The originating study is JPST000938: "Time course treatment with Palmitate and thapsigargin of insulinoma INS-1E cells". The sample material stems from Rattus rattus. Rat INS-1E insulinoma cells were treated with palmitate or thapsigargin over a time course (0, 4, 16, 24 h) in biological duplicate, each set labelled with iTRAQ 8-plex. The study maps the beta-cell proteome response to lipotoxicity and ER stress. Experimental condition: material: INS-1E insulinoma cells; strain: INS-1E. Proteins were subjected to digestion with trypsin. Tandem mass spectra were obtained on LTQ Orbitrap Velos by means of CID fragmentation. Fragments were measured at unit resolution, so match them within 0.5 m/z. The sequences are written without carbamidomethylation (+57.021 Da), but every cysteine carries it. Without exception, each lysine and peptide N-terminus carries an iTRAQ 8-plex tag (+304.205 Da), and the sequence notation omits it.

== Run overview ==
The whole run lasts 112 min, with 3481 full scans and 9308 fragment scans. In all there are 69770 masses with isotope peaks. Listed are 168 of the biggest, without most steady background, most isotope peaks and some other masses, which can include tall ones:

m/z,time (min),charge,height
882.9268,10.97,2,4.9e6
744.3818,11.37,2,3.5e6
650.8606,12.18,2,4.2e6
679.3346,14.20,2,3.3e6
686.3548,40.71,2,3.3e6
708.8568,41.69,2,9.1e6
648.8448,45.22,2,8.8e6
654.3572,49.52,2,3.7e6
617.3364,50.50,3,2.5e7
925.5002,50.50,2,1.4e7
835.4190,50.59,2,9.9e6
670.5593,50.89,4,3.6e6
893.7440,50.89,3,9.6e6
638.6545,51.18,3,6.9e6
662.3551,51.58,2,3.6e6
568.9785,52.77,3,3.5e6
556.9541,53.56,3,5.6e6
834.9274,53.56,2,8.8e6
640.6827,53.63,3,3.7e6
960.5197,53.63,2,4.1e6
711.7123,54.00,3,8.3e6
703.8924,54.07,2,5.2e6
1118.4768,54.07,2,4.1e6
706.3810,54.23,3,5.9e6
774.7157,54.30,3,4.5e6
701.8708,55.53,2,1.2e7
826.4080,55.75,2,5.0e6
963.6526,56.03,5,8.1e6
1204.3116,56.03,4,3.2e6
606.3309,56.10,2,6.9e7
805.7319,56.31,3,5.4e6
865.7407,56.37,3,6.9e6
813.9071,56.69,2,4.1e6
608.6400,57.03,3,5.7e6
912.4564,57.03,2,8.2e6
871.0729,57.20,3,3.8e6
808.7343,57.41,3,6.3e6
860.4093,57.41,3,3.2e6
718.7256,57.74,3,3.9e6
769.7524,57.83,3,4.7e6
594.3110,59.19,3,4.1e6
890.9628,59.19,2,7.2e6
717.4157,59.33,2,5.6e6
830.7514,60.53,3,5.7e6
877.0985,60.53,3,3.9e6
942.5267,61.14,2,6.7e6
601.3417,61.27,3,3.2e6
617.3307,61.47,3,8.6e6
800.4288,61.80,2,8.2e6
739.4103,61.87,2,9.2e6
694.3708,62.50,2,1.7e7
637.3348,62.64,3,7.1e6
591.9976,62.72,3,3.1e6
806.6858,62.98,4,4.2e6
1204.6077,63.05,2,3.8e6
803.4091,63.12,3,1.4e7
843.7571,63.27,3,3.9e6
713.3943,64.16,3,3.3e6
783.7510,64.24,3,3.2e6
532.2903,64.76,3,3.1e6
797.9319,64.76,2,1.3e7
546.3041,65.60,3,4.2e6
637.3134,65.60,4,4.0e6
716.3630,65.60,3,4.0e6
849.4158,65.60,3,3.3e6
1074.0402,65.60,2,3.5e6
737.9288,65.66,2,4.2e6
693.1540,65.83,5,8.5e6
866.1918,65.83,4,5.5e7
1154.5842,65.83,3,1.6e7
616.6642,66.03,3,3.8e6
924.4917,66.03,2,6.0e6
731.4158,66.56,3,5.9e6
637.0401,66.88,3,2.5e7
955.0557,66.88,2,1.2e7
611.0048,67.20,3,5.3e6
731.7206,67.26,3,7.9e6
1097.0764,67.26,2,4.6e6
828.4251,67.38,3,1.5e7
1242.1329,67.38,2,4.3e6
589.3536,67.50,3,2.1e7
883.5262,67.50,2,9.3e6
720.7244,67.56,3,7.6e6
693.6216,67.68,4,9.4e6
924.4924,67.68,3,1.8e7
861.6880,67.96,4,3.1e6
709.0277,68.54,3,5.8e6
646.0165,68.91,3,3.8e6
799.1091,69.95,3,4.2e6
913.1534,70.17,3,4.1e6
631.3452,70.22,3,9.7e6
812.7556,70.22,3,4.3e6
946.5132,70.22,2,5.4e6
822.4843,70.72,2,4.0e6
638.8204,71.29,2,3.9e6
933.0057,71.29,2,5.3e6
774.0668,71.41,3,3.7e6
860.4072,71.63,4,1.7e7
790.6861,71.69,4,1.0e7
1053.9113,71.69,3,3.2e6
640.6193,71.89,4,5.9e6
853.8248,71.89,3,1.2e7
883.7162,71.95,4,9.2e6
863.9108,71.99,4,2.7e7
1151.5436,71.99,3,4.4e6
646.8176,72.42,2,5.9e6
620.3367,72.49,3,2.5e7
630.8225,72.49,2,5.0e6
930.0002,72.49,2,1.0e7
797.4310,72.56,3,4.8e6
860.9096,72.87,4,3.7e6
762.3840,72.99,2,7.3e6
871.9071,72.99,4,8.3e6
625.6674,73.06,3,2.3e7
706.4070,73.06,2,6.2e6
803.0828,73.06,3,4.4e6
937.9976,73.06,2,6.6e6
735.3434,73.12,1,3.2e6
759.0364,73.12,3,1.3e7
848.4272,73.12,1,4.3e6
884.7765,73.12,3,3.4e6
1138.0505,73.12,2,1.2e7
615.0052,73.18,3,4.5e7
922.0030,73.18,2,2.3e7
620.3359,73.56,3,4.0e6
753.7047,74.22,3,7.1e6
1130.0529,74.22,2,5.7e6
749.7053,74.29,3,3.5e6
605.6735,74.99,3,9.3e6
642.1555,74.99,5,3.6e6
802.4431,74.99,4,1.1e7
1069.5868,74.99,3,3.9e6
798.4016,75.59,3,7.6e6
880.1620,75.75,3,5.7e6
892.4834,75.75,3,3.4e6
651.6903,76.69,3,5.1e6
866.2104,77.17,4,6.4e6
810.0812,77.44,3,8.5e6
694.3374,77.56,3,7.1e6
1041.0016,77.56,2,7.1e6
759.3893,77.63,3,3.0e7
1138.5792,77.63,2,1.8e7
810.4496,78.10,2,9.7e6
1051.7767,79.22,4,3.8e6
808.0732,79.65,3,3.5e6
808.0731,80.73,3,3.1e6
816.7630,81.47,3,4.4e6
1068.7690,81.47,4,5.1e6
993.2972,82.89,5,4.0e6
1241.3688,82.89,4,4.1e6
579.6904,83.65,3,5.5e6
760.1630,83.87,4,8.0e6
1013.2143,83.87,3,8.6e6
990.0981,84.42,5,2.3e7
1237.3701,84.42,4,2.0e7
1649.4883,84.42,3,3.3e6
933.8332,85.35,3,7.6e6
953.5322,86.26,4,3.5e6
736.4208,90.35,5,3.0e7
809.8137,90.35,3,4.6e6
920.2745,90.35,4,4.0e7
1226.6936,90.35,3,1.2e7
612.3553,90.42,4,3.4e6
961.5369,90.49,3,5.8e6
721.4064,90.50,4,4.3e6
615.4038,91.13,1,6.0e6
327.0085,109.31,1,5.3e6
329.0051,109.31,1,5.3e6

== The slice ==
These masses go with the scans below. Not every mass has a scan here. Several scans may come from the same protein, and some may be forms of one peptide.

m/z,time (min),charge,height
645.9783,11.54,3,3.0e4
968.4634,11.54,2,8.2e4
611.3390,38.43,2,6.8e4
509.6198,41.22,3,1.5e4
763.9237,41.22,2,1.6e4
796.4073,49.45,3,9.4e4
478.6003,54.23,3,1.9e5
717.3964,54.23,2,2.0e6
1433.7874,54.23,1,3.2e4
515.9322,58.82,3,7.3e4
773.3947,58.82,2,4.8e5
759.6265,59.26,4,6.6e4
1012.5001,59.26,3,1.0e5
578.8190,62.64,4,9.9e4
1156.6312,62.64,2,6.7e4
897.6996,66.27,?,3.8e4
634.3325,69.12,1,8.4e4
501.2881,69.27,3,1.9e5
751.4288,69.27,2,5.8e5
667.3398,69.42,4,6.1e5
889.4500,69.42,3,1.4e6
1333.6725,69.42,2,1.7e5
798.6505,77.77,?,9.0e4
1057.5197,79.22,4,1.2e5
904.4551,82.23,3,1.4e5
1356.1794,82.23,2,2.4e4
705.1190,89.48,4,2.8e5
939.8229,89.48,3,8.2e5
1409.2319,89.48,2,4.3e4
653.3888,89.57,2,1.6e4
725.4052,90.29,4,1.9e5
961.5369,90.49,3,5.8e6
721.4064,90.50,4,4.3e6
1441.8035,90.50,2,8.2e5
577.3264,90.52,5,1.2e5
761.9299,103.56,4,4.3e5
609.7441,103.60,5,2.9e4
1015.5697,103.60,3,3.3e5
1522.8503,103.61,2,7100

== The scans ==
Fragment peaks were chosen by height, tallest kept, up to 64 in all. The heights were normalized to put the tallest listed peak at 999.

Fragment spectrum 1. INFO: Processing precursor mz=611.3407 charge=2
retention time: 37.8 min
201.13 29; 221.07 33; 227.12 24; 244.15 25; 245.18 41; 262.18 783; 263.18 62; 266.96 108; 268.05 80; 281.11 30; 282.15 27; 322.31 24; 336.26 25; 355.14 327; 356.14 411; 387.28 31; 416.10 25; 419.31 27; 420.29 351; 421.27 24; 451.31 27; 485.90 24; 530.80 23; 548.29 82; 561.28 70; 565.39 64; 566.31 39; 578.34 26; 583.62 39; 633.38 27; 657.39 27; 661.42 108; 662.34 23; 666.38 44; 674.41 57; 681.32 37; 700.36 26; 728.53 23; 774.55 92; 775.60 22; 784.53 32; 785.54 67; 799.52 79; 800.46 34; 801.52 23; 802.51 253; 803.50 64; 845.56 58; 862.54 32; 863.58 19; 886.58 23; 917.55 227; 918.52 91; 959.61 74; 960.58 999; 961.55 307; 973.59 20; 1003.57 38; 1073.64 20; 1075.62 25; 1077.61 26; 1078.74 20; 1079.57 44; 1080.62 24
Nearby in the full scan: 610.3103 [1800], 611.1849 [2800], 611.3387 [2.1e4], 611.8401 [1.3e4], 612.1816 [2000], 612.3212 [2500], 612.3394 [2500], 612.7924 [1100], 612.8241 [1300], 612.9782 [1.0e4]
Marked peaks: 244.15 = y_2-H2O, 245.18 = y_2-NH3, 262.18 = y_2, 420.29 = b_1, 421.27 = b_1 isotope, 548.29 = b_2, 561.28 = y_5, 633.38 = a_3, 657.39 = y_6-NH3, 661.42 = b_3, 662.34 = b_3 isotope, 674.41 = y_6, 774.55 = b_4, 775.60 = b_4 isotope, 784.53 = y_7-H2O, 785.54 = y_7-NH3, 802.51 = y_7, 803.50 = y_7 isotope, 845.56 = b_5, 960.58 = b_6, 961.55 = b_6 isotope
First choice: DQILADSR (prob. 99%)
Source protein: WASH complex subunit 5 (Washc5, A0A8I6AFP0, Rattus norvegicus)

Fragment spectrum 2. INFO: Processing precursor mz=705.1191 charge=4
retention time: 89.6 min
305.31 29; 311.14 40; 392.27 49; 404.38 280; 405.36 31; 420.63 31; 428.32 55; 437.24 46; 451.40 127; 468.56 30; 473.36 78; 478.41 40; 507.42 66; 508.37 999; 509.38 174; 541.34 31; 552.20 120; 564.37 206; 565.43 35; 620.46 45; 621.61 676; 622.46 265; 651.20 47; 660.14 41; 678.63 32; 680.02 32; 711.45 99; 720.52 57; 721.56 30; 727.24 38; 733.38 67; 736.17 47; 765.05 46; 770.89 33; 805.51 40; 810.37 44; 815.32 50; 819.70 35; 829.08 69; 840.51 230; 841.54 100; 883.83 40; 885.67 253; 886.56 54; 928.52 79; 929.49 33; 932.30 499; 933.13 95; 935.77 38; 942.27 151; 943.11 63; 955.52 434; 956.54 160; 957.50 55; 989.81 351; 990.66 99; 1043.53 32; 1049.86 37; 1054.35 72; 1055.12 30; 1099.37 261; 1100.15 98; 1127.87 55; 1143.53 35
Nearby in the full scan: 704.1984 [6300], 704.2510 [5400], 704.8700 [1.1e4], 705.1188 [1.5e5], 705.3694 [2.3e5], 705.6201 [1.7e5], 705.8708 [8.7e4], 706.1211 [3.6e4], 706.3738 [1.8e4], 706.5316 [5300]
Marked peaks: 404.38 = b_1, 405.36 = b_1 isotope, 451.40 = y_1, 508.37 = y_2, 509.38 = y_2 isotope, 564.37 = b_2, 565.43 = b_2 isotope, 621.61 = y_3, 622.46 = y_3 isotope, 711.45 = b_3, 720.52 = y_4, 721.56 = y_4 isotope, 765.05 = b_9^2+, 829.08 = b_10^2+, 840.51 = b_4, 841.54 = b_4 isotope, 885.67 = b_11^2+, 932.30 = y_13^2+, 935.77 = y_6, 942.27 = b_12^2+, 955.52 = b_5, 956.54 = b_5 isotope, 989.81 = y_14^2+, 1054.35 = y_15^2+, 1099.37 = b_15^2+, 1127.87 = y_16^2+
First choice: VCFEDPEW[+31.9898]EQLISQVLGK (prob. 85%)
Source protein: Myb-binding protein 1A (Mybbp1a, O35821, Rattus norvegicus)

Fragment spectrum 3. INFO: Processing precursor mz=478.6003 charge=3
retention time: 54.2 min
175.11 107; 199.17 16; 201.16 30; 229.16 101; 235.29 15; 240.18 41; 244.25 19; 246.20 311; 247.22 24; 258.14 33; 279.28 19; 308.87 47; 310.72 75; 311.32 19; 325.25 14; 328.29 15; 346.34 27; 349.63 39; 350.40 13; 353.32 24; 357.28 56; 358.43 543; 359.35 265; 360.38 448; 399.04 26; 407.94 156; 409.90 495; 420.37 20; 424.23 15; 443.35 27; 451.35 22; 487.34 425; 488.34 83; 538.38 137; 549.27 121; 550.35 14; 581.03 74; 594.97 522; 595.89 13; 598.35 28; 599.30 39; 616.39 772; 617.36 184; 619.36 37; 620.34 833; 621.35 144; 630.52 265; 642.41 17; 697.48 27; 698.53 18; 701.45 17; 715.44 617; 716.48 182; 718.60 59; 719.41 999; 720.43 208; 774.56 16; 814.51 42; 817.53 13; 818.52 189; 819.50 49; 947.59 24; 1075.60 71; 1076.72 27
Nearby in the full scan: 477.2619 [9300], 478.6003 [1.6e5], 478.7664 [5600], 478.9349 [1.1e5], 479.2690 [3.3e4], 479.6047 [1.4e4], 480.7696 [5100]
Marked peaks: 175.11 = y_1, 229.16 = y_2-NH3, 246.20 = y_2, 308.87 = y_5^2+, 358.43 = y_6^2+, 360.38 = b_4^2+, 407.94 = y_7^2+, 409.90 = b_5^2+, 443.35 = y_8^2+, 487.34 = y_4, 488.34 = y_4 isotope, 538.38 = b_7^2+, 549.27 = b_2, 550.35 = b_2 isotope, 594.97 = b_8^2+, 598.35 = y_5-H2O, 599.30 = y_5-NH3, 616.39 = y_5, 617.36 = y_5 isotope, 620.34 = b_3, 621.35 = b_3 isotope, 630.52 = b_9^2+, 697.48 = y_6-H2O, 715.44 = y_6, 716.48 = y_6 isotope, 719.41 = b_4, 720.43 = b_4 isotope, 814.51 = y_7, 818.52 = b_5, 819.50 = b_5 isotope, 947.59 = b_6, 1075.60 = b_7, 1076.72 = b_7 isotope
First choice: DEAVVEQIAR (prob. 99%)
Source protein: Myb-binding protein 1A (Mybbp1a, O35821, Rattus norvegicus)

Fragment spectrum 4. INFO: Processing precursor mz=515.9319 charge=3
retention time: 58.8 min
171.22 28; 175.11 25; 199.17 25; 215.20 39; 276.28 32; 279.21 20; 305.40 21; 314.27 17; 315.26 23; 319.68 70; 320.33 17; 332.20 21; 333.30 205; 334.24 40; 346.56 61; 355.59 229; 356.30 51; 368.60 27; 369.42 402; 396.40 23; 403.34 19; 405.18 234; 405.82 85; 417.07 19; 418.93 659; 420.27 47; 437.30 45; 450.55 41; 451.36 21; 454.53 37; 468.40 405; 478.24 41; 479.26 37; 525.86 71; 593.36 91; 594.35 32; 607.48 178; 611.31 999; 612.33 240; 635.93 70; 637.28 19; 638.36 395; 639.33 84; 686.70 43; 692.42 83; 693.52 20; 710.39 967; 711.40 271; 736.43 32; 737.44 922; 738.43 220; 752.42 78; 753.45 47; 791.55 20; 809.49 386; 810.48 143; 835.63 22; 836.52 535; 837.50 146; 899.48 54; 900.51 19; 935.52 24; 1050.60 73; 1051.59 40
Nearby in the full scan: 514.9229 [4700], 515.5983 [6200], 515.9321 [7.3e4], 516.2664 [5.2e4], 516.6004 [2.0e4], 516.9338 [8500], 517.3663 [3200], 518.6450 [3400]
Marked peaks: 175.11 = y_1, 276.28 = y_2, 315.26 = y_3-H2O, 333.30 = y_3, 355.59 = y_6^2+, 369.42 = b_3^2+, 405.18 = y_7^2+, 418.93 = b_4^2+, 420.27 = b_1, 468.40 = b_5^2+, 478.24 = y_4-H2O, 525.86 = b_6^2+, 593.36 = y_5-H2O, 607.48 = b_7^2+, 611.31 = y_5, 612.33 = y_5 isotope, 635.93 = b_8^2+, 638.36 = b_2, 639.33 = b_2 isotope, 692.42 = y_6-H2O, 693.52 = y_6-H2O isotope, 710.39 = y_6, 711.40 = y_6 isotope, 737.44 = b_3, 738.43 = b_3 isotope, 809.49 = y_7, 810.48 = y_7 isotope, 836.52 = b_4, 837.50 = b_4 isotope, 935.52 = b_5, 1050.60 = b_6, 1051.59 = b_6 isotope
First choice: DW[+31.9898]VVVDYGTR (prob. 90%)
Source protein: Alpha-mannosidase 2 (Man2a1, P28494, Rattus norvegicus)

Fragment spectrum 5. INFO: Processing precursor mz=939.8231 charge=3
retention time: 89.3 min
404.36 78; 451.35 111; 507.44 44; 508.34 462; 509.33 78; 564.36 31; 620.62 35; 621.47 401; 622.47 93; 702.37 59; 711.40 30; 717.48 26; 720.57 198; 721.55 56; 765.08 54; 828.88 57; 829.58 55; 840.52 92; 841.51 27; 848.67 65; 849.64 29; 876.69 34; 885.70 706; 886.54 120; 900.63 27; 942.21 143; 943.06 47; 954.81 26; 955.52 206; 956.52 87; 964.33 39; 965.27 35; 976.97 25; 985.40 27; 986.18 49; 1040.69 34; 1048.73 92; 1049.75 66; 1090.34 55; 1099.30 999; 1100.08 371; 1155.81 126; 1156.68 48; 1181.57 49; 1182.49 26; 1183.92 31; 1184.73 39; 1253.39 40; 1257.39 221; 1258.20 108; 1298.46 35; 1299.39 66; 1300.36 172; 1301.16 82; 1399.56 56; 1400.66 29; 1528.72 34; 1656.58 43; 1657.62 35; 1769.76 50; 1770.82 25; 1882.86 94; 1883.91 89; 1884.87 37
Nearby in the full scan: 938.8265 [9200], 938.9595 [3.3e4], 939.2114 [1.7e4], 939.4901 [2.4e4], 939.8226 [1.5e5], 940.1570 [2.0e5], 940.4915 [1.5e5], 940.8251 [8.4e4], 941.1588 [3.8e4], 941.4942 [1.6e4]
The same neutral mass as scan 2, at another charge and at about the same time. Recurring here: that scan's b_10^2+, b_11^2+, b_12^2+, b_15^2+, y_1, y_2, y_3 and y_4.
Marked peaks: 404.36 = b_1, 451.35 = y_1, 508.34 = y_2, 509.33 = y_2 isotope, 564.36 = b_2, 621.47 = y_3, 622.47 = y_3 isotope, 711.40 = b_3, 720.57 = y_4, 721.55 = y_4 isotope, 765.08 = b_9^2+, 828.88 = b_10^2+, 840.52 = b_4, 841.51 = b_4 isotope, 848.67 = y_5, 849.64 = y_5 isotope, 885.70 = b_11^2+, 942.21 = b_12^2+, 955.52 = b_5, 956.52 = b_5 isotope, 1040.69 = b_14-H2O^2+, 1048.73 = y_7, 1099.30 = b_15^2+, 1155.81 = b_16^2+, 1181.57 = b_7, 1182.49 = b_7 isotope, 1399.56 = b_8, 1400.66 = b_8 isotope, 1528.72 = b_9, 1769.76 = b_11, 1770.82 = b_11 isotope, 1882.86 = b_12, 1883.91 = b_12 isotope
First choice: VCFEDPEW[+31.9898]EQLISQVLGK (prob. 90%)
Source protein: Myb-binding protein 1A (Mybbp1a, O35821, Rattus norvegicus)

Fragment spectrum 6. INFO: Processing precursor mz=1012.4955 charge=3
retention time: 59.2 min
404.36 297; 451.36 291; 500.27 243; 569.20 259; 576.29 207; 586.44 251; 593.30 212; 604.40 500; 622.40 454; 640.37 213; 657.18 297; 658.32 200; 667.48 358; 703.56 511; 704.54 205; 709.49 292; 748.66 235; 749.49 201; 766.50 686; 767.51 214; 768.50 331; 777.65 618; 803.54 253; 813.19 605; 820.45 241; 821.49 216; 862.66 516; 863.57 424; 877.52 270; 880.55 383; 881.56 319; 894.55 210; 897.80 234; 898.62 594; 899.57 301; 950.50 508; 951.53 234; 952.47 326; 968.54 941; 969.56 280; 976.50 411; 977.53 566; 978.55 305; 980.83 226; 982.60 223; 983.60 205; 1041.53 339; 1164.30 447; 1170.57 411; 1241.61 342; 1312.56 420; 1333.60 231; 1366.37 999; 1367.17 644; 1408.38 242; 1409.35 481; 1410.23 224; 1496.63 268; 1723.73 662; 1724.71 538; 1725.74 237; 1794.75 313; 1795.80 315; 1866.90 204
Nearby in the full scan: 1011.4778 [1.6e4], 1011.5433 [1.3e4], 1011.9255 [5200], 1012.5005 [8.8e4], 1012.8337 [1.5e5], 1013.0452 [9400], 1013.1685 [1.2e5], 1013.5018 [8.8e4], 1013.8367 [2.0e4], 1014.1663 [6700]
Marked peaks: 404.36 = b_1, 451.36 = y_1, 604.40 = b_3, 622.40 = y_3, 657.18 = y_10^2+, 703.56 = b_4, 704.54 = b_4 isotope, 709.49 = y_4, 766.50 = y_5, 767.51 = y_5 isotope, 768.50 = b_11-H2O^2+, 777.65 = b_11^2+, 813.19 = b_12^2+, 862.66 = b_13^2+, 877.52 = y_6-NH3, 894.55 = y_6, 897.80 = b_14^2+, 1041.53 = y_7, 1164.30 = b_19^2+, 1170.57 = y_8, 1241.61 = y_9, 1312.56 = y_10, 1333.60 = b_9, 1496.63 = b_10, 1723.73 = b_13, 1724.71 = b_13 isotope, 1794.75 = b_14, 1795.80 = b_14 isotope
First choice: VTVVCEPEDYGAVAAEM[+15.9949]QGSGNK (prob. 99%)
Source protein: Bifunctional purine biosynthesis protein ATIC (Atic, O35567, Rattus norvegicus)

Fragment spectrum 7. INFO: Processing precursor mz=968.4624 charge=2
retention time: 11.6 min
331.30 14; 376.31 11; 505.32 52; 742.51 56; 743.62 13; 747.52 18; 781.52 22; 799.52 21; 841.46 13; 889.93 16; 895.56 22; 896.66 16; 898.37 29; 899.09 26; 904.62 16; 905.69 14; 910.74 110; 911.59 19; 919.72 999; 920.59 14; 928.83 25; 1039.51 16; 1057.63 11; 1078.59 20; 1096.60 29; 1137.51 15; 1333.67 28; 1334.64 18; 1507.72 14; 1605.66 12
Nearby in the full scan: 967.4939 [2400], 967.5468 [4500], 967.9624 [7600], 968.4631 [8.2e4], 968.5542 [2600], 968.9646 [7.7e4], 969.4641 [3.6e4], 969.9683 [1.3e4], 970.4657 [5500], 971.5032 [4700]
Marked peaks: 331.30 = y_2, 376.31 = b_1, 505.32 = b_2, 742.51 = b_5-H3PO4, 743.62 = b_5-H3PO4 isotope, 781.52 = y_7-H2O, 799.52 = y_7, 910.74 = b_7-H3PO4 or y_8-H2O, 919.72 = prec-H3PO4^2+, 1039.51 = b_8-H3PO4, 1078.59 = y_10-H2O, 1096.60 = y_10, 1137.51 = b_8, 1333.67 = y_13-H3PO4, 1507.72 = b_13-H3PO4
First choice: AEPAS[+79.9663]PAEAPQGDRR (prob. 95%)
Source protein: Myb-binding protein 1A (Mybbp1a, O35821, Rattus norvegicus)

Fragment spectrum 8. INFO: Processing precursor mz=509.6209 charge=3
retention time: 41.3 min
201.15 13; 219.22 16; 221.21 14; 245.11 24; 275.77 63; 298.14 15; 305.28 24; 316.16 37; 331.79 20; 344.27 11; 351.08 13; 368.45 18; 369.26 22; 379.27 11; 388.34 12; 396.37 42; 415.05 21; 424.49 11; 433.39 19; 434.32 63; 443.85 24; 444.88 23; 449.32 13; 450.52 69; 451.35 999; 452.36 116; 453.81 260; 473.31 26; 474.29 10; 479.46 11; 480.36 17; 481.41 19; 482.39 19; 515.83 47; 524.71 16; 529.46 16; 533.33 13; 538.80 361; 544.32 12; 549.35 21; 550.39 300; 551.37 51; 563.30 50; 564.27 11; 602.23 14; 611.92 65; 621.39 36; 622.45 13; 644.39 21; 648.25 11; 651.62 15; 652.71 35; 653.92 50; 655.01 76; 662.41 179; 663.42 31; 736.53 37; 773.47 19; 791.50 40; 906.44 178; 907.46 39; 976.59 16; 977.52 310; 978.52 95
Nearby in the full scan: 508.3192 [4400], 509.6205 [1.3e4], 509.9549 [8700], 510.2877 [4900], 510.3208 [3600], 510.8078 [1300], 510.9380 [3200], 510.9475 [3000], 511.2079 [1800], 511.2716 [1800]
Marked peaks: 275.77 = y_2^2+, 396.37 = b_4^2+, 451.35 = y_1, 452.36 = y_1 isotope, 453.81 = b_5^2+, 538.80 = b_7^2+, 550.39 = y_2, 551.37 = y_2 isotope, 563.30 = b_2, 564.27 = b_2 isotope, 621.39 = y_3, 622.45 = y_3 isotope, 644.39 = b_3-H2O, 662.41 = b_3, 663.42 = b_3 isotope, 736.53 = y_4, 791.50 = b_4, 906.44 = b_5, 907.46 = b_5 isotope, 977.52 = b_6, 978.52 = b_6 isotope
First choice: EEVEDAVK (prob. 99%)
Source protein: Alpha-1,6-mannosylglycoprotein 6-beta-N-acetylglucosaminyltransferase A (Mgat5, Q08834, Rattus norvegicus)

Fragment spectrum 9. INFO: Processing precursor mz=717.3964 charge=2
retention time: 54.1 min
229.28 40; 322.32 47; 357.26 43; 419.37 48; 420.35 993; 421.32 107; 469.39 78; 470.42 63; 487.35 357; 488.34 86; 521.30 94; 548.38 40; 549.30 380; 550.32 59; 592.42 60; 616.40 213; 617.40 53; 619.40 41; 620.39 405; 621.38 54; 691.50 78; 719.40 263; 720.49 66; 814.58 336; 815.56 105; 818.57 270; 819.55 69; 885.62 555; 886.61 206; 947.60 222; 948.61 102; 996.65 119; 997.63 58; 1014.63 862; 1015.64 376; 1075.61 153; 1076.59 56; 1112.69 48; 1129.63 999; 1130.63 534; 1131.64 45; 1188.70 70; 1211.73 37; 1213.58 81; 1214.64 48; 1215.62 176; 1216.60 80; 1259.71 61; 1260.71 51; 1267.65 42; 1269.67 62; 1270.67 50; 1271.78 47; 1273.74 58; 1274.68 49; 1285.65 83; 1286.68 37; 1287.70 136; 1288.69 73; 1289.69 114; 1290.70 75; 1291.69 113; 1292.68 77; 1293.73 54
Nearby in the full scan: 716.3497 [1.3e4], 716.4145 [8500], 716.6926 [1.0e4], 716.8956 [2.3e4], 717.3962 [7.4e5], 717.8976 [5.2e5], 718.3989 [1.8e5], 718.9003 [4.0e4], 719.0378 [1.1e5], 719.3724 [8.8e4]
Same neutral mass as scan 3, at another charge and at about the same time. The peaks in common include that scan's b_3, b_4, b_5, b_6, b_7, y_4, y_5 and y_7.
Marked peaks: 229.28 = y_2-NH3, 420.35 = b_1, 421.32 = b_1 isotope, 469.39 = y_4-H2O, 487.35 = y_4, 488.34 = y_4 isotope, 521.30 = a_2, 549.30 = b_2, 550.32 = b_2 isotope, 592.42 = a_3, 616.40 = y_5, 617.40 = y_5 isotope, 620.39 = b_3, 621.38 = b_3 isotope, 691.50 = a_4, 719.40 = b_4, 720.49 = b_4 isotope, 814.58 = y_7, 815.56 = y_7 isotope, 818.57 = b_5, 819.55 = b_5 isotope, 885.62 = y_8, 886.61 = y_8 isotope, 947.60 = b_6, 948.61 = b_6 isotope, 996.65 = y_9-H2O, 1014.63 = y_9, 1015.64 = y_9 isotope, 1075.61 = b_7, 1076.59 = b_7 isotope, 1188.70 = b_8, 1259.71 = b_9, 1260.71 = b_9 isotope
First choice: DEAVVEQIAR (prob. 99%)
Source protein: Myb-binding protein 1A (Mybbp1a, O35821, Rattus norvegicus)

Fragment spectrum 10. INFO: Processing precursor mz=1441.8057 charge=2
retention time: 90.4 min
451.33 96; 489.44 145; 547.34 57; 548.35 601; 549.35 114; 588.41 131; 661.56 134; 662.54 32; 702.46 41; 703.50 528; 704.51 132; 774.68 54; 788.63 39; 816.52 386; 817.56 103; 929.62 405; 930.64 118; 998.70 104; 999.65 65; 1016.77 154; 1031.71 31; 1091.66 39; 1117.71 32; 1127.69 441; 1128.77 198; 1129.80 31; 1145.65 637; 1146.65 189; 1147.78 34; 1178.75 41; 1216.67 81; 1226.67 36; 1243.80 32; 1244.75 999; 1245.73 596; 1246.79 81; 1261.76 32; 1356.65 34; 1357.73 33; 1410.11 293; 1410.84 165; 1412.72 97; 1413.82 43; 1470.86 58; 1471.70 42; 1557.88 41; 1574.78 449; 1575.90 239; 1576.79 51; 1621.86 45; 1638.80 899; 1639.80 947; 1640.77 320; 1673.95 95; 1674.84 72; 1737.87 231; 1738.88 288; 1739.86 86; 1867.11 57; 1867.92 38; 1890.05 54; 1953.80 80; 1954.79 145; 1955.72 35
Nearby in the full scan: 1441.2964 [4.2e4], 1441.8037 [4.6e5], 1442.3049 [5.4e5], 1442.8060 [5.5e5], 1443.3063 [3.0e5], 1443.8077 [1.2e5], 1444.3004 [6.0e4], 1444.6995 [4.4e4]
Marked peaks: 451.33 = y_1, 489.44 = b_2, 548.35 = y_2, 549.35 = y_2 isotope, 588.41 = b_3, 661.56 = y_3, 662.54 = y_3 isotope, 703.50 = b_4, 704.51 = b_4 isotope, 774.68 = y_4, 788.63 = a_5, 816.52 = b_5, 817.56 = b_5 isotope, 929.62 = b_6, 930.64 = b_6 isotope, 998.70 = b_7-H2O, 1016.77 = b_7, 1031.71 = y_6, 1117.71 = a_8, 1127.69 = b_8-H2O, 1128.77 = b_8-H2O isotope, 1145.65 = b_8, 1146.65 = b_8 isotope, 1178.75 = y_7, 1216.67 = a_9, 1226.67 = b_9-H2O, 1244.75 = b_9, 1245.73 = b_9 isotope, 1412.72 = y_9, 1413.82 = y_9 isotope, 1470.86 = b_11, 1471.70 = b_11 isotope, 1557.88 = b_12, 1621.86 = y_11-NH3, 1638.80 = y_11, 1639.80 = y_11 isotope, 1737.87 = y_12, 1738.88 = y_12 isotope, 1867.11 = y_13, 1867.92 = y_13 isotope
First choice: ALVDILSEVPESM[+15.9949]FQEILPK (prob. 99%)
Source protein: Myb-binding protein 1A (Mybbp1a, O35821, Rattus norvegicus)

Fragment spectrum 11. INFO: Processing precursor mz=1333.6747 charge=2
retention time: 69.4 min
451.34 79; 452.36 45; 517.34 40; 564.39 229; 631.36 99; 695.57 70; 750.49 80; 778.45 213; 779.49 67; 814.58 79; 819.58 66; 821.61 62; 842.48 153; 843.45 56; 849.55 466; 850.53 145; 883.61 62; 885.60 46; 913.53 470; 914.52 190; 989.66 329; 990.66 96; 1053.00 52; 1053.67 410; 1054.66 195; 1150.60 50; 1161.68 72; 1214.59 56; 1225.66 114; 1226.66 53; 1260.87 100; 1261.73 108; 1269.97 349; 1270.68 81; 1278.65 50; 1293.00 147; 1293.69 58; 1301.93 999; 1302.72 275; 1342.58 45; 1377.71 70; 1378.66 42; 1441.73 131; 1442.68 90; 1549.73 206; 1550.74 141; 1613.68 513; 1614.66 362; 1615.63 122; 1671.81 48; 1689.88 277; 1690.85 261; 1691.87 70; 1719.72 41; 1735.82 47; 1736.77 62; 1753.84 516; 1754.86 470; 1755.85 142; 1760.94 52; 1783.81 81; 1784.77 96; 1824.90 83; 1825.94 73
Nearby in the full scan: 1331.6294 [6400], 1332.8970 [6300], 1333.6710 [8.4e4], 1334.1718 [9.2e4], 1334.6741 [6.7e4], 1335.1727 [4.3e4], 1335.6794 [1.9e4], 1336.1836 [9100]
Marked peaks: 451.34 = y_1, 564.39 = y_2, 695.57 = b_3, 814.58 = a_4, 842.48 = b_4, 843.45 = b_4 isotope, 883.61 = y_5, 885.60 = a_5, 913.53 = b_5, 914.52 = b_5 isotope, 1053.67 = y_7, 1054.66 = y_7 isotope, 1150.60 = y_8-H2O, 1214.59 = b_8, 1225.66 = y_9, 1226.66 = y_9 isotope, 1342.58 = b_9, 1441.73 = b_10, 1442.68 = b_10 isotope, 1613.68 = b_12, 1614.66 = b_12 isotope, 1735.82 = y_14-H2O, 1736.77 = y_14-NH3, 1753.84 = y_14, 1754.86 = y_14 isotope, 1783.81 = b_14, 1784.77 = b_14 isotope, 1824.90 = y_15, 1825.94 = y_15 isotope
First choice: M[+15.9949]ENFAPGFQVGDGIGM[+15.9949]DLK (prob. 99%)
Source protein: Serine/threonine-protein kinase RIO3 (Riok3, D3ZND9, Rattus norvegicus)

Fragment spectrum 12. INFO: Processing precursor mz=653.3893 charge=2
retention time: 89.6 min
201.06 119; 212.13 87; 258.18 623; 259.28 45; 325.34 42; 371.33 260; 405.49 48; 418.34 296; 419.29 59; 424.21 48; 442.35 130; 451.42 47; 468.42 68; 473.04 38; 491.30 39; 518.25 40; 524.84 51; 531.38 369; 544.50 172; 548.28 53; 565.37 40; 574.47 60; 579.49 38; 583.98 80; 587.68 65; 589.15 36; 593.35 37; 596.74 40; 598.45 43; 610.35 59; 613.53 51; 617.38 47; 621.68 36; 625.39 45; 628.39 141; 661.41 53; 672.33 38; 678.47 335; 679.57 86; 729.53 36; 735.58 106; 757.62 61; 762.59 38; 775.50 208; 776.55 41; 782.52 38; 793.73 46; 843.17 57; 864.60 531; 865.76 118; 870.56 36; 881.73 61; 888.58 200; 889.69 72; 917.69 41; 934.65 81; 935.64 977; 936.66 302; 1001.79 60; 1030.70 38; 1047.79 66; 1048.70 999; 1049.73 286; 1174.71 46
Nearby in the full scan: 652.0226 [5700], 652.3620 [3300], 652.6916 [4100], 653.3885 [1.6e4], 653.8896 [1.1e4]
Marked peaks: 201.06 = y_2, 258.18 = y_3, 371.33 = y_4, 418.34 = b_1, 419.29 = b_1 isotope, 442.35 = y_5, 531.38 = b_2, 610.35 = y_7-H2O, 628.39 = y_7, 678.47 = b_3, 679.57 = b_3 isotope, 735.58 = b_4, 775.50 = y_8, 776.55 = y_8 isotope, 864.60 = b_5, 865.76 = b_5 isotope, 870.56 = y_9-H2O, 888.58 = y_9, 889.69 = y_9 isotope, 917.69 = b_6-H2O, 935.64 = b_6, 936.66 = b_6 isotope, 1030.70 = b_7-H2O, 1048.70 = b_7, 1049.73 = b_7 isotope, 1174.71 = b_9
First choice: ILFGEALGS[-18.0106]L (prob. 80%)
Source protein: Phosphatidylserine decarboxylase proenzyme, mitochondrial (Pisd, D3ZAW2, Rattus norvegicus), if the peptide is right

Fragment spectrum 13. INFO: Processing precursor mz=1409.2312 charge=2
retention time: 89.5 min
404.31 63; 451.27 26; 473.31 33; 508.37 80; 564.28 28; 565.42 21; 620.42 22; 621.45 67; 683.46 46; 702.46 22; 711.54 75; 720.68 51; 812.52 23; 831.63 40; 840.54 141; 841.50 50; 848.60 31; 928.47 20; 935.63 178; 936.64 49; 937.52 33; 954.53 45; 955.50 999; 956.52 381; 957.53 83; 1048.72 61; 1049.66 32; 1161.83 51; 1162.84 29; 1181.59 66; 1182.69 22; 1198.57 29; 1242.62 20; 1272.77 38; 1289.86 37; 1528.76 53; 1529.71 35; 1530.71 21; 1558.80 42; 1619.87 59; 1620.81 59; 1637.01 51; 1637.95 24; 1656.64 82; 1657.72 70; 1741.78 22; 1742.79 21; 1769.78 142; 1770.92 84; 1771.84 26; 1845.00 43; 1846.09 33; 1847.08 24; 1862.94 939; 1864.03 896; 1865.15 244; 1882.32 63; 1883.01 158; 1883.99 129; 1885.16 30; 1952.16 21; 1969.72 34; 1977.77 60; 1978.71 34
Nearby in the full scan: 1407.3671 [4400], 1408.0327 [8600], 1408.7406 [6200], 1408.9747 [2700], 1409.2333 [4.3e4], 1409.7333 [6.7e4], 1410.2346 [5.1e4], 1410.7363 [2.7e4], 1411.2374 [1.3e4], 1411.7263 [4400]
The same neutral mass as scan 5, in a different charge state and at about the same time. The peaks in common include that scan's b_11, b_12, y_1, y_2, y_3, y_4, y_5 and y_7.
Marked peaks: 404.31 = b_1, 451.27 = y_1, 508.37 = y_2, 564.28 = b_2, 621.45 = y_3, 683.46 = a_3, 702.46 = y_4-H2O, 711.54 = b_3, 720.68 = y_4, 812.52 = a_4, 831.63 = y_5-NH3, 840.54 = b_4, 841.50 = b_4 isotope, 848.60 = y_5, 935.63 = y_6, 936.64 = y_6 isotope, 955.50 = b_5, 956.52 = b_5 isotope, 1048.72 = y_7, 1049.66 = y_7 isotope, 1161.83 = y_8, 1162.84 = y_8 isotope, 1181.59 = b_7, 1182.69 = b_7 isotope, 1272.77 = y_9-NH3, 1289.86 = y_9, 1528.76 = b_9, 1529.71 = b_9 isotope, 1619.87 = y_11-NH3, 1620.81 = y_11-NH3 isotope, 1637.01 = y_11, 1637.95 = y_11 isotope, 1656.64 = b_10, 1657.72 = b_10 isotope, 1741.78 = a_11, 1769.78 = b_11, 1770.92 = b_11 isotope, 1845.00 = y_13-H2O, 1862.94 = y_13, 1864.03 = y_13 isotope, 1883.01 = b_12, 1883.99 = b_12 isotope
First choice: VCFEDPEW[+31.9898]EQLISQVLGK (prob. 90%)
Source protein: Myb-binding protein 1A (Mybbp1a, O35821, Rattus norvegicus)

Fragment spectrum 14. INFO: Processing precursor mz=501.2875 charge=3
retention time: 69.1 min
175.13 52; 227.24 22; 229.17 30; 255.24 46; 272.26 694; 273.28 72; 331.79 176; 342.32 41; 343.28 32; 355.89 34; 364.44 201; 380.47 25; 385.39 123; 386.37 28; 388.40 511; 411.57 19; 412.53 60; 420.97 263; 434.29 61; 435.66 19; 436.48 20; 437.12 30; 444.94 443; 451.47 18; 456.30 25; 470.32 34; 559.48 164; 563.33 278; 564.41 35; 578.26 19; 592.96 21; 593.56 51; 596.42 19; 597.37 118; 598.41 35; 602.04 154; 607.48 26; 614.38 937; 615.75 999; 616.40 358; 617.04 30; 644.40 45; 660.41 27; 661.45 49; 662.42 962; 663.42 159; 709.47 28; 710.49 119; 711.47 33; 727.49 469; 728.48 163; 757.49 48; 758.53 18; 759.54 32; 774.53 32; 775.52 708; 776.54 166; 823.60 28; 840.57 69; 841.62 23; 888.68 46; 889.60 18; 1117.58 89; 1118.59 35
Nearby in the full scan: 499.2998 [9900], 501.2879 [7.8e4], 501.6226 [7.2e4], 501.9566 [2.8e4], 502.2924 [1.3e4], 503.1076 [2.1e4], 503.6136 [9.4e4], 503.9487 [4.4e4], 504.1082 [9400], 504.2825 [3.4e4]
Marked peaks: 175.13 = y_1, 255.24 = y_2-NH3, 272.26 = y_2, 331.79 = b_3^2+, 364.44 = y_6^2+, 385.39 = y_3, 386.37 = y_3 isotope, 388.40 = b_4^2+, 420.97 = y_7^2+, 434.29 = b_1, 444.94 = b_5^2+, 470.32 = y_8^2+, 559.48 = b_7^2+, 563.33 = b_2, 564.41 = b_2 isotope, 597.37 = y_5-NH3, 598.41 = y_5-NH3 isotope, 614.38 = y_5, 615.75 = b_8^2+, 644.40 = b_3-H2O, 662.42 = b_3, 663.42 = b_3 isotope, 709.47 = y_6-H2O, 710.49 = y_6-NH3, 711.47 = y_6-NH3 isotope, 727.49 = y_6, 728.48 = y_6 isotope, 757.49 = b_4-H2O, 758.53 = b_4-H2O isotope, 775.52 = b_4, 776.54 = b_4 isotope, 840.57 = y_7, 841.62 = y_7 isotope, 888.68 = b_5, 889.60 = b_5 isotope, 1117.58 = b_7, 1118.59 = b_7 isotope
First choice: EEVLLDNIPR (prob. 99%)
Source protein: WASH complex subunit 5 (Washc5, A0A8I6AFP0, Rattus norvegicus)

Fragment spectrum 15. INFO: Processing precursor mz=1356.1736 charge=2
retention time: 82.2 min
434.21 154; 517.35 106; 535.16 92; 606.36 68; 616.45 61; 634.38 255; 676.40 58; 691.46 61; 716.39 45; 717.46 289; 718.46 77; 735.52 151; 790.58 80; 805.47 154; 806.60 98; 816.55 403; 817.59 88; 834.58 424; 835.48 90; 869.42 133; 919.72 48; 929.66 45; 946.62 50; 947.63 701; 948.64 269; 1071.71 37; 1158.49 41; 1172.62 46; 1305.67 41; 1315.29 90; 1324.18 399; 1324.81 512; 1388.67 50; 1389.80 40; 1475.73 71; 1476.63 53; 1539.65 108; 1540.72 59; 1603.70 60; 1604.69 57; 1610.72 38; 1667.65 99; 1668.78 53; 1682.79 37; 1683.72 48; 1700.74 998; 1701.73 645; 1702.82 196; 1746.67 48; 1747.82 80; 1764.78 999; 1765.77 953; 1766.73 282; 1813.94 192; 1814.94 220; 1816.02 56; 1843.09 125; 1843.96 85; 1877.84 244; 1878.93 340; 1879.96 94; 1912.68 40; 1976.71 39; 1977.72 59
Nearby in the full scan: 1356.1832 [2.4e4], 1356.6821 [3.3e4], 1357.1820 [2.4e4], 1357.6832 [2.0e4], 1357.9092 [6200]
Marked peaks: 434.21 = b_1, 517.35 = b_2-H2O, 535.16 = b_2, 606.36 = a_3, 616.45 = b_3-H2O, 634.38 = b_3, 717.46 = b_4-H2O, 718.46 = b_4-H2O isotope, 735.52 = b_4, 816.55 = b_5-H2O, 817.59 = b_5-H2O isotope, 834.58 = b_5 or y_15^2+, 869.42 = y_7, 919.72 = a_6, 929.66 = b_6-H2O, 947.63 = b_6, 948.64 = b_6 isotope, 1158.49 = y_10, 1172.62 = b_9, 1305.67 = y_11, 1388.67 = b_11-H2O, 1539.65 = y_13, 1540.72 = y_13 isotope, 1610.72 = y_14, 1667.65 = y_15, 1668.78 = y_15 isotope, 1746.67 = y_16-H2O, 1747.82 = y_16-NH3, 1764.78 = y_16, 1765.77 = y_16 isotope, 1843.09 = b_15, 1843.96 = b_15 isotope, 1877.84 = y_17, 1878.93 = y_17 isotope
First choice: ETVTVLPGASFFSSDESFAM[+15.9949]IR (prob. 99%)
Source protein: Succinyl-CoA:3-ketoacid coenzyme A transferase 1, mitochondrial (Oxct1, B2GV06, Rattus norvegicus)

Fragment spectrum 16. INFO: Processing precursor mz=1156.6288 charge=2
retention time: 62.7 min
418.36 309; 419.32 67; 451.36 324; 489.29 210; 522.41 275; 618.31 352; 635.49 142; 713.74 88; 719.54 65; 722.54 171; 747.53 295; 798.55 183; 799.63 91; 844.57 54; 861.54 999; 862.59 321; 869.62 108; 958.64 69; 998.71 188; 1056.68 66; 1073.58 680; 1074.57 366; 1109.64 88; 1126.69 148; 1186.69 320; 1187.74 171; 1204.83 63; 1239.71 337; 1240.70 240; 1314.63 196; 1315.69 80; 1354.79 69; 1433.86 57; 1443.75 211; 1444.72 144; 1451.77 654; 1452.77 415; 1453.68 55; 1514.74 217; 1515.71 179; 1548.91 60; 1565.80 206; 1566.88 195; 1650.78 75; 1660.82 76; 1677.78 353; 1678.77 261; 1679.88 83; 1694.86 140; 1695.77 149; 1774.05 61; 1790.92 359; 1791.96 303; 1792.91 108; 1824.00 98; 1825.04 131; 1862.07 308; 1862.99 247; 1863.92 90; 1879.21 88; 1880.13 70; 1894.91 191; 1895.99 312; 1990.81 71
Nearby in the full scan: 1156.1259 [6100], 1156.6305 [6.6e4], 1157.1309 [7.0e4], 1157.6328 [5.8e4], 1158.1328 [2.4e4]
Marked peaks: 418.36 = b_1, 419.32 = b_1 isotope, 451.36 = y_1, 489.29 = b_2, 522.41 = y_2, 618.31 = b_3, 635.49 = y_3, 719.54 = a_4, 747.53 = b_4, 798.55 = y_4, 799.63 = y_4 isotope, 844.57 = b_5-NH3, 861.54 = b_5, 862.59 = b_5 isotope, 869.62 = y_5, 958.64 = b_6, 998.71 = y_6, 1056.68 = b_7-NH3, 1073.58 = b_7, 1074.57 = b_7 isotope, 1109.64 = y_7-NH3, 1126.69 = y_7, 1186.69 = b_8, 1187.74 = b_8 isotope, 1239.71 = y_8, 1240.70 = y_8 isotope, 1314.63 = b_9, 1315.69 = b_9 isotope, 1354.79 = y_9, 1433.86 = y_10-H2O, 1443.75 = b_10, 1444.72 = b_10 isotope, 1451.77 = y_10, 1452.77 = y_10 isotope, 1514.74 = b_11, 1515.71 = b_11 isotope, 1548.91 = y_11-NH3, 1565.80 = y_11, 1566.88 = y_11 isotope, 1660.82 = b_12-NH3, 1677.78 = b_12, 1678.77 = b_12 isotope, 1694.86 = y_12, 1695.77 = y_12 isotope, 1774.05 = b_13-NH3, 1790.92 = b_13, 1791.96 = b_13 isotope, 1824.00 = y_13, 1825.04 = y_13 isotope, 1862.07 = b_14, 1862.99 = b_14 isotope, 1894.91 = y_14
First choice: LAEENPDLQEAYIAK (prob. 99%)
Source protein: Ganglioside-induced differentiation-associated protein 1 (Gdap1, D4A5X7, Rattus norvegicus)

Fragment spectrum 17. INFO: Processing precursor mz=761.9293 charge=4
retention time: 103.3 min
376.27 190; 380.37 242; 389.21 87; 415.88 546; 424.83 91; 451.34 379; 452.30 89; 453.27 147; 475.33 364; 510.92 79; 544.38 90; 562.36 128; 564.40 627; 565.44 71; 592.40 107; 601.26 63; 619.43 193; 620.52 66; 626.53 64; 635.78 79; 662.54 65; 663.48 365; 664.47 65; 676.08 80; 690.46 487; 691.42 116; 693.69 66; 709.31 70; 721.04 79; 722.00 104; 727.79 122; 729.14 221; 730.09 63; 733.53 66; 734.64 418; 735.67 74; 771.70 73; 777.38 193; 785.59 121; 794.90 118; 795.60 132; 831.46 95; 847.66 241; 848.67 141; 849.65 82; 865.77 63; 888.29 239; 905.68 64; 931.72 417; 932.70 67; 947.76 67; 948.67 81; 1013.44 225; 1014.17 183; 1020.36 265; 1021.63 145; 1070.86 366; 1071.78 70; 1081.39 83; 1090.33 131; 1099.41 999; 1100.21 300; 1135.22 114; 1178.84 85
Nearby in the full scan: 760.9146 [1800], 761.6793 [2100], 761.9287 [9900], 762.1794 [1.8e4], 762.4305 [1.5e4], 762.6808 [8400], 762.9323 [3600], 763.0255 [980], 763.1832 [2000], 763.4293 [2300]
Marked peaks: 376.27 = b_1, 451.34 = y_1, 452.30 = y_1 isotope, 475.33 = b_2, 544.38 = b_3-H2O, 562.36 = b_3, 564.40 = y_2, 565.44 = y_2 isotope, 619.43 = b_4, 620.52 = b_4 isotope, 663.48 = y_3, 664.47 = y_3 isotope, 690.46 = b_5, 691.42 = b_5 isotope, 729.14 = b_13^2+, 734.64 = y_4, 735.67 = y_4 isotope, 777.38 = b_6, 785.59 = b_14^2+, 794.90 = y_12^2+, 847.66 = y_5, 848.67 = y_5 isotope, 888.29 = y_14^2+, 931.72 = y_15^2+, 1013.44 = b_18^2+ or y_16^2+, 1070.86 = y_17^2+, 1099.41 = y_18^2+ or b_20^2+
First choice: AVSGASAGDYSDAIETLLTAIAVIK (prob. 99%)
Source protein: Cleavage and polyadenylation specificity factor subunit 7 (Cpsf7, Q5XI29, Rattus norvegicus)

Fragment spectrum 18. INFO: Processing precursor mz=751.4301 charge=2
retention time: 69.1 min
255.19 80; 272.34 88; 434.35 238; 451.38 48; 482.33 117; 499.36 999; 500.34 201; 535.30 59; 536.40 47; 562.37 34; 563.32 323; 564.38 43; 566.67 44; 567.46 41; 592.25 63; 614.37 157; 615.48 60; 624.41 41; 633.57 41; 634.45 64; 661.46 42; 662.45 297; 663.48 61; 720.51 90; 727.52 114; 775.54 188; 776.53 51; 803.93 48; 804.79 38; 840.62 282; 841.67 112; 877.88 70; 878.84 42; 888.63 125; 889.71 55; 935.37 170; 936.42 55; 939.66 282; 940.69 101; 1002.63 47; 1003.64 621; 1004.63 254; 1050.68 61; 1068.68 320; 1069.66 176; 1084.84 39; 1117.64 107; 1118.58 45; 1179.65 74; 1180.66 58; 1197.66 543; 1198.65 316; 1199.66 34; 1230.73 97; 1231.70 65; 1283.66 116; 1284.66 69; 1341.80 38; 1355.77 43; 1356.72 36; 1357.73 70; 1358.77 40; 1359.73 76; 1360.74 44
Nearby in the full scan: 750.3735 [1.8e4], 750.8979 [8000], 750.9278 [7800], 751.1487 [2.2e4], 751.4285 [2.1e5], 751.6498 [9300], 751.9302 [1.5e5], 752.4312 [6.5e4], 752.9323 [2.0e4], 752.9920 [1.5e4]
The same neutral mass as scan 14, in a different charge state and at about the same time. Recurring here: that scan's b_3, b_4, b_5, b_7, y_2, y_5, y_6 and y_7.
Marked peaks: 255.19 = y_2-NH3, 272.34 = y_2, 434.35 = b_1, 482.33 = y_4-NH3, 499.36 = y_4, 500.34 = y_4 isotope, 535.30 = a_2, 563.32 = b_2, 564.38 = b_2 isotope, 614.37 = y_5, 615.48 = y_5 isotope, 634.45 = a_3, 662.45 = b_3, 663.48 = b_3 isotope, 727.52 = y_6, 775.54 = b_4, 776.53 = b_4 isotope, 840.62 = y_7, 841.67 = y_7 isotope, 888.63 = b_5, 889.71 = b_5 isotope, 939.66 = y_8, 940.69 = y_8 isotope, 1003.64 = b_6, 1004.63 = b_6 isotope, 1050.68 = y_9-H2O, 1068.68 = y_9, 1069.66 = y_9 isotope, 1117.64 = b_7, 1118.58 = b_7 isotope, 1230.73 = b_8, 1231.70 = b_8 isotope
First choice: EEVLLDNIPR (prob. 99%)
Source protein: WASH complex subunit 5 (Washc5, A0A8I6AFP0, Rattus norvegicus)

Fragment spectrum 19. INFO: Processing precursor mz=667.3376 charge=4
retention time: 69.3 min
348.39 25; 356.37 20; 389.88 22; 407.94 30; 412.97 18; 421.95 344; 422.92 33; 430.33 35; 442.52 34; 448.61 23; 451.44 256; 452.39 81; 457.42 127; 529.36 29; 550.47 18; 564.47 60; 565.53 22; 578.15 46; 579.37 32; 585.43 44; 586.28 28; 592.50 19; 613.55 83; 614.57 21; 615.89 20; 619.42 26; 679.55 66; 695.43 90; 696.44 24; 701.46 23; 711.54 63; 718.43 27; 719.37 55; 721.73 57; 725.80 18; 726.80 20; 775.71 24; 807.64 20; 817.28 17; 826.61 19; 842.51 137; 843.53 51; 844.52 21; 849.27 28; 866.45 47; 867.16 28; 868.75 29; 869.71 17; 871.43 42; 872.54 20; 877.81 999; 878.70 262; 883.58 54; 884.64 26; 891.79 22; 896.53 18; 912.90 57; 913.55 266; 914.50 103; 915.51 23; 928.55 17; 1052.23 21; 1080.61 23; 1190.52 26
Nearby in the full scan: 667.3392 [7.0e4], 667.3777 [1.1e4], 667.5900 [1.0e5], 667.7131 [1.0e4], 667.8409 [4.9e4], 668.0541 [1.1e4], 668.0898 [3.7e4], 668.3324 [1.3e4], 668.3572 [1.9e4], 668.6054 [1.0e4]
The same neutral mass as scan 11, in a different charge state and at about the same time. The peaks in common include that scan's b_3, b_4, b_5, y_1, y_2 and y_5.
Marked peaks: 421.95 = b_4^2+, 451.44 = y_1, 457.42 = b_5^2+, 564.47 = y_2, 565.53 = y_2 isotope, 613.55 = y_9^2+, 679.55 = y_3, 695.43 = b_3, 696.44 = b_3 isotope, 807.64 = b_12^2+, 842.51 = b_4, 843.53 = b_4 isotope, 877.81 = y_14^2+, 883.58 = y_5, 884.64 = y_5 isotope, 913.55 = b_5, 914.50 = b_5 isotope, 1052.23 = b_17^2+
First choice: M[+15.9949]ENFAPGFQVGDGIGM[+15.9949]DLK (prob. 99%)
Source protein: Serine/threonine-protein kinase RIO3 (Riok3, D3ZND9, Rattus norvegicus)

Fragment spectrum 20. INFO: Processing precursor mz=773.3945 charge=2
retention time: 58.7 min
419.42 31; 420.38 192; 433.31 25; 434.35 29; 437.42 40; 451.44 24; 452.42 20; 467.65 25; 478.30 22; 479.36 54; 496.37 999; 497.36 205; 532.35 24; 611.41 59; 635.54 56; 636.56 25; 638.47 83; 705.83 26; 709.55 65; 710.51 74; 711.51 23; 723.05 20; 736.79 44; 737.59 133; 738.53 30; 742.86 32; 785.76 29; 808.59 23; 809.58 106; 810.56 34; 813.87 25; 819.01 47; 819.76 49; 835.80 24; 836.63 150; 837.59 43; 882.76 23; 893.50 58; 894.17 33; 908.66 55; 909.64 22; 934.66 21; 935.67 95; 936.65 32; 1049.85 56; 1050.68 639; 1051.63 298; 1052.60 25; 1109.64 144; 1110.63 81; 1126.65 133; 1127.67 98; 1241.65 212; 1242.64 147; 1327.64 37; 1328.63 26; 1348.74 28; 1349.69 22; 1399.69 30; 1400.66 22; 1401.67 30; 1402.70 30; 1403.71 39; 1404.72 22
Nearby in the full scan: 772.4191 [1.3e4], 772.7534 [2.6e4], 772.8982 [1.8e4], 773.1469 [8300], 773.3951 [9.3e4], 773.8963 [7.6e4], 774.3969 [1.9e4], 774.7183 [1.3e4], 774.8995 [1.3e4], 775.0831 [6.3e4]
The same neutral mass as scan 4, at another charge and at about the same time. The peaks in common include scan 4's b_2, b_3, b_4, b_5, b_6, y_5, y_6 and y_7.
Marked peaks: 420.38 = b_1, 478.30 = y_4-H2O, 479.36 = y_4-NH3, 496.37 = y_4, 497.36 = y_4 isotope, 611.41 = y_5, 638.47 = b_2, 709.55 = a_3, 710.51 = y_6, 711.51 = y_6 isotope, 737.59 = b_3, 738.53 = b_3 isotope, 808.59 = a_4, 809.58 = y_7, 810.56 = y_7 isotope, 836.63 = b_4, 837.59 = b_4 isotope, 908.66 = y_8, 909.64 = y_8 isotope, 935.67 = b_5, 936.65 = b_5 isotope, 1050.68 = b_6, 1051.63 = b_6 isotope, 1109.64 = y_9-NH3, 1110.63 = y_9-NH3 isotope, 1126.65 = y_9, 1127.67 = y_9 isotope
First choice: DW[+31.9898]VVVDYGTR (prob. 90%)
Source protein: Alpha-mannosidase 2 (Man2a1, P28494, Rattus norvegicus)

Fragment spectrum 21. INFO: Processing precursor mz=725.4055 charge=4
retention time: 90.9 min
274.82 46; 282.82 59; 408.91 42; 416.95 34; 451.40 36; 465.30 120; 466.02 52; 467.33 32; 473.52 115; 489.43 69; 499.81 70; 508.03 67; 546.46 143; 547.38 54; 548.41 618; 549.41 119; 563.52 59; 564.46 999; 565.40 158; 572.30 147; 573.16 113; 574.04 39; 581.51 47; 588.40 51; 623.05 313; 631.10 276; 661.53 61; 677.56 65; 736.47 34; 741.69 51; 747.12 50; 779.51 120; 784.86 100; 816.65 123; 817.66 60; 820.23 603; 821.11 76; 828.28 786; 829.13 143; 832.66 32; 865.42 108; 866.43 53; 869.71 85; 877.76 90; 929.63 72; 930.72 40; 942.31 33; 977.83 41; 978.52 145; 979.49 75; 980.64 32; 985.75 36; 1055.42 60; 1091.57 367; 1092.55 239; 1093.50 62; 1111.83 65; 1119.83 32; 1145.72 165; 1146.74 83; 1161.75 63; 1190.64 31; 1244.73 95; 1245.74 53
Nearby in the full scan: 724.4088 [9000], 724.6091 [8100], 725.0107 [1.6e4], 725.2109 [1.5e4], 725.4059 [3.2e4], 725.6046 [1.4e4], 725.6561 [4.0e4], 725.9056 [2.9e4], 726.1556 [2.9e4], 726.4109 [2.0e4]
Relative to scan 10, the neutral mass is about 16.00 Da heavier. Shared peaks include that scan's b_2, b_3, b_5, b_6, b_8, b_9 and y_1. Moved by the same mass: scan 10's y_2 to 564.46, y_3 to 677.56.
Marked peaks: 282.82 = y_2^2+, 451.40 = y_1, 489.43 = b_2, 546.46 = y_2-H2O, 564.46 = y_2, 565.40 = y_2 isotope, 588.40 = b_3, 623.05 = b_9^2+, 677.56 = y_3, 779.51 = y_10^2+ or b_12^2+, 816.65 = b_5, 817.66 = b_5 isotope, 828.28 = y_11^2+, 877.76 = y_12^2+, 929.63 = b_6, 930.72 = b_6 isotope, 942.31 = y_13^2+, 985.75 = y_14^2+, 1111.83 = b_17^2+, 1145.72 = b_8, 1146.74 = b_8 isotope, 1244.73 = b_9, 1245.74 = b_9 isotope
First choice: ALVDILSEVPESM[+15.9949]FQEILP[+15.9949]K (prob. 65%) or ALVDILSEVP[+15.9949]ESM[+15.9949]FQEILPK (prob. 5%)
The peaks do not settle the modification site.
Source protein: Myb-binding protein 1A (Mybbp1a, O35821, Rattus norvegicus), if the peptide is right

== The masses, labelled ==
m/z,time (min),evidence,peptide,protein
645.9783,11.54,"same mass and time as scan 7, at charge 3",AEPAS[+79.9663]PAEAPQGDRR,Mybbp1a
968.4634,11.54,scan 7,AEPAS[+79.9663]PAEAPQGDRR,Mybbp1a
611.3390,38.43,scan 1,DQILADSR,Washc5
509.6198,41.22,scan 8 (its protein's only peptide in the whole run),EEVEDAVK,Mgat5 (rests on one peptide)
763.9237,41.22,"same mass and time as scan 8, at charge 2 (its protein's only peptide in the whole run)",EEVEDAVK,Mgat5 (rests on one peptide)
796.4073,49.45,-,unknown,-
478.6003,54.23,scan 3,DEAVVEQIAR,Mybbp1a
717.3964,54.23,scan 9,DEAVVEQIAR,Mybbp1a
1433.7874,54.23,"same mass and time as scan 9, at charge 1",DEAVVEQIAR,Mybbp1a
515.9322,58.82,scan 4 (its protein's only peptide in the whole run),DW[+31.9898]VVVDYGTR,Man2a1 (rests on one peptide)
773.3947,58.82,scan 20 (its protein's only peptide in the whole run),DW[+31.9898]VVVDYGTR,Man2a1 (rests on one peptide)
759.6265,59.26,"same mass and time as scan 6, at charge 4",VTVVCEPEDYGAVAAEM[+15.9949]QGSGNK,Atic
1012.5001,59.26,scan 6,VTVVCEPEDYGAVAAEM[+15.9949]QGSGNK,Atic
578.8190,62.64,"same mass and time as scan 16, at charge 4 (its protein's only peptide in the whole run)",LAEENPDLQEAYIAK,Gdap1 (rests on one peptide)
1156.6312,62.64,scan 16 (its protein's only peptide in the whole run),LAEENPDLQEAYIAK,Gdap1 (rests on one peptide)
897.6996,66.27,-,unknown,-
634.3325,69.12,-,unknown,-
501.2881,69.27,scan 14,EEVLLDNIPR,Washc5
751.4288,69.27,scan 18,EEVLLDNIPR,Washc5
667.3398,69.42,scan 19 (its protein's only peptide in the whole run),M[+15.9949]ENFAPGFQVGDGIGM[+15.9949]DLK,Riok3 (rests on one peptide)
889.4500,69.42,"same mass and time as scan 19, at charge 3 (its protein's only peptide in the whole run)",M[+15.9949]ENFAPGFQVGDGIGM[+15.9949]DLK,Riok3 (rests on one peptide)
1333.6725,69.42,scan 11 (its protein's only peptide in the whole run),M[+15.9949]ENFAPGFQVGDGIGM[+15.9949]DLK,Riok3 (rests on one peptide)
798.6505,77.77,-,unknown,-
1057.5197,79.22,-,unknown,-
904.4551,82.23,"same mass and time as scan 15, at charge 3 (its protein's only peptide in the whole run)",ETVTVLPGASFFSSDESFAM[+15.9949]IR,Oxct1 (rests on one peptide)
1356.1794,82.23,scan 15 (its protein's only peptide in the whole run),ETVTVLPGASFFSSDESFAM[+15.9949]IR,Oxct1 (rests on one peptide)
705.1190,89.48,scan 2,VCFEDPEW[+31.9898]EQLISQVLGK,Mybbp1a
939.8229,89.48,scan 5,VCFEDPEW[+31.9898]EQLISQVLGK,Mybbp1a
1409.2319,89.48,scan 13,VCFEDPEW[+31.9898]EQLISQVLGK,Mybbp1a
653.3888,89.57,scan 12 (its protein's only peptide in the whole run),ILFGEALGS[-18.0106]L (uncertain),"Pisd, if the peptide is right (rests on one peptide)"
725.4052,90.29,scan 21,ALVDILSEVPESM[+15.9949]FQEILP[+15.9949]K (uncertain),"Mybbp1a, if the peptide is right"
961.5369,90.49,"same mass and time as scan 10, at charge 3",ALVDILSEVPESM[+15.9949]FQEILPK,Mybbp1a
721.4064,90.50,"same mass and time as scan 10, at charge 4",ALVDILSEVPESM[+15.9949]FQEILPK,Mybbp1a
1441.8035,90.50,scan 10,ALVDILSEVPESM[+15.9949]FQEILPK,Mybbp1a
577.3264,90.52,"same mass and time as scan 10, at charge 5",ALVDILSEVPESM[+15.9949]FQEILPK,Mybbp1a
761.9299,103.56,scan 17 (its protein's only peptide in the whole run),AVSGASAGDYSDAIETLLTAIAVIK,Cpsf7 (rests on one peptide)
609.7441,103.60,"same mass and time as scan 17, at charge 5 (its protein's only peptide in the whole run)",AVSGASAGDYSDAIETLLTAIAVIK,Cpsf7 (rests on one peptide)
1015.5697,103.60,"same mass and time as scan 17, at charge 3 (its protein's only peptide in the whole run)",AVSGASAGDYSDAIETLLTAIAVIK,Cpsf7 (rests on one peptide)
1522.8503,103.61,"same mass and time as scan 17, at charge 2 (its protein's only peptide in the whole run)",AVSGASAGDYSDAIETLLTAIAVIK,Cpsf7 (rests on one peptide)

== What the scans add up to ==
- Scans 1, 14 and 18: 2 peptides of WASH complex subunit 5 (Washc5, A0A8I6AFP0, Rattus norvegicus). These scans cover residues 352-361 and 397-404 of its 1161 residues.
- Scans 2, 3, 5, 7, 9, 10 and 13: 4 peptides of Myb-binding protein 1A (Mybbp1a, O35821, Rattus norvegicus). These scans cover residues 10-24, 178-197, 466-475 and 1044-1061 of its 1344 residues. Scan 21 may belong here too.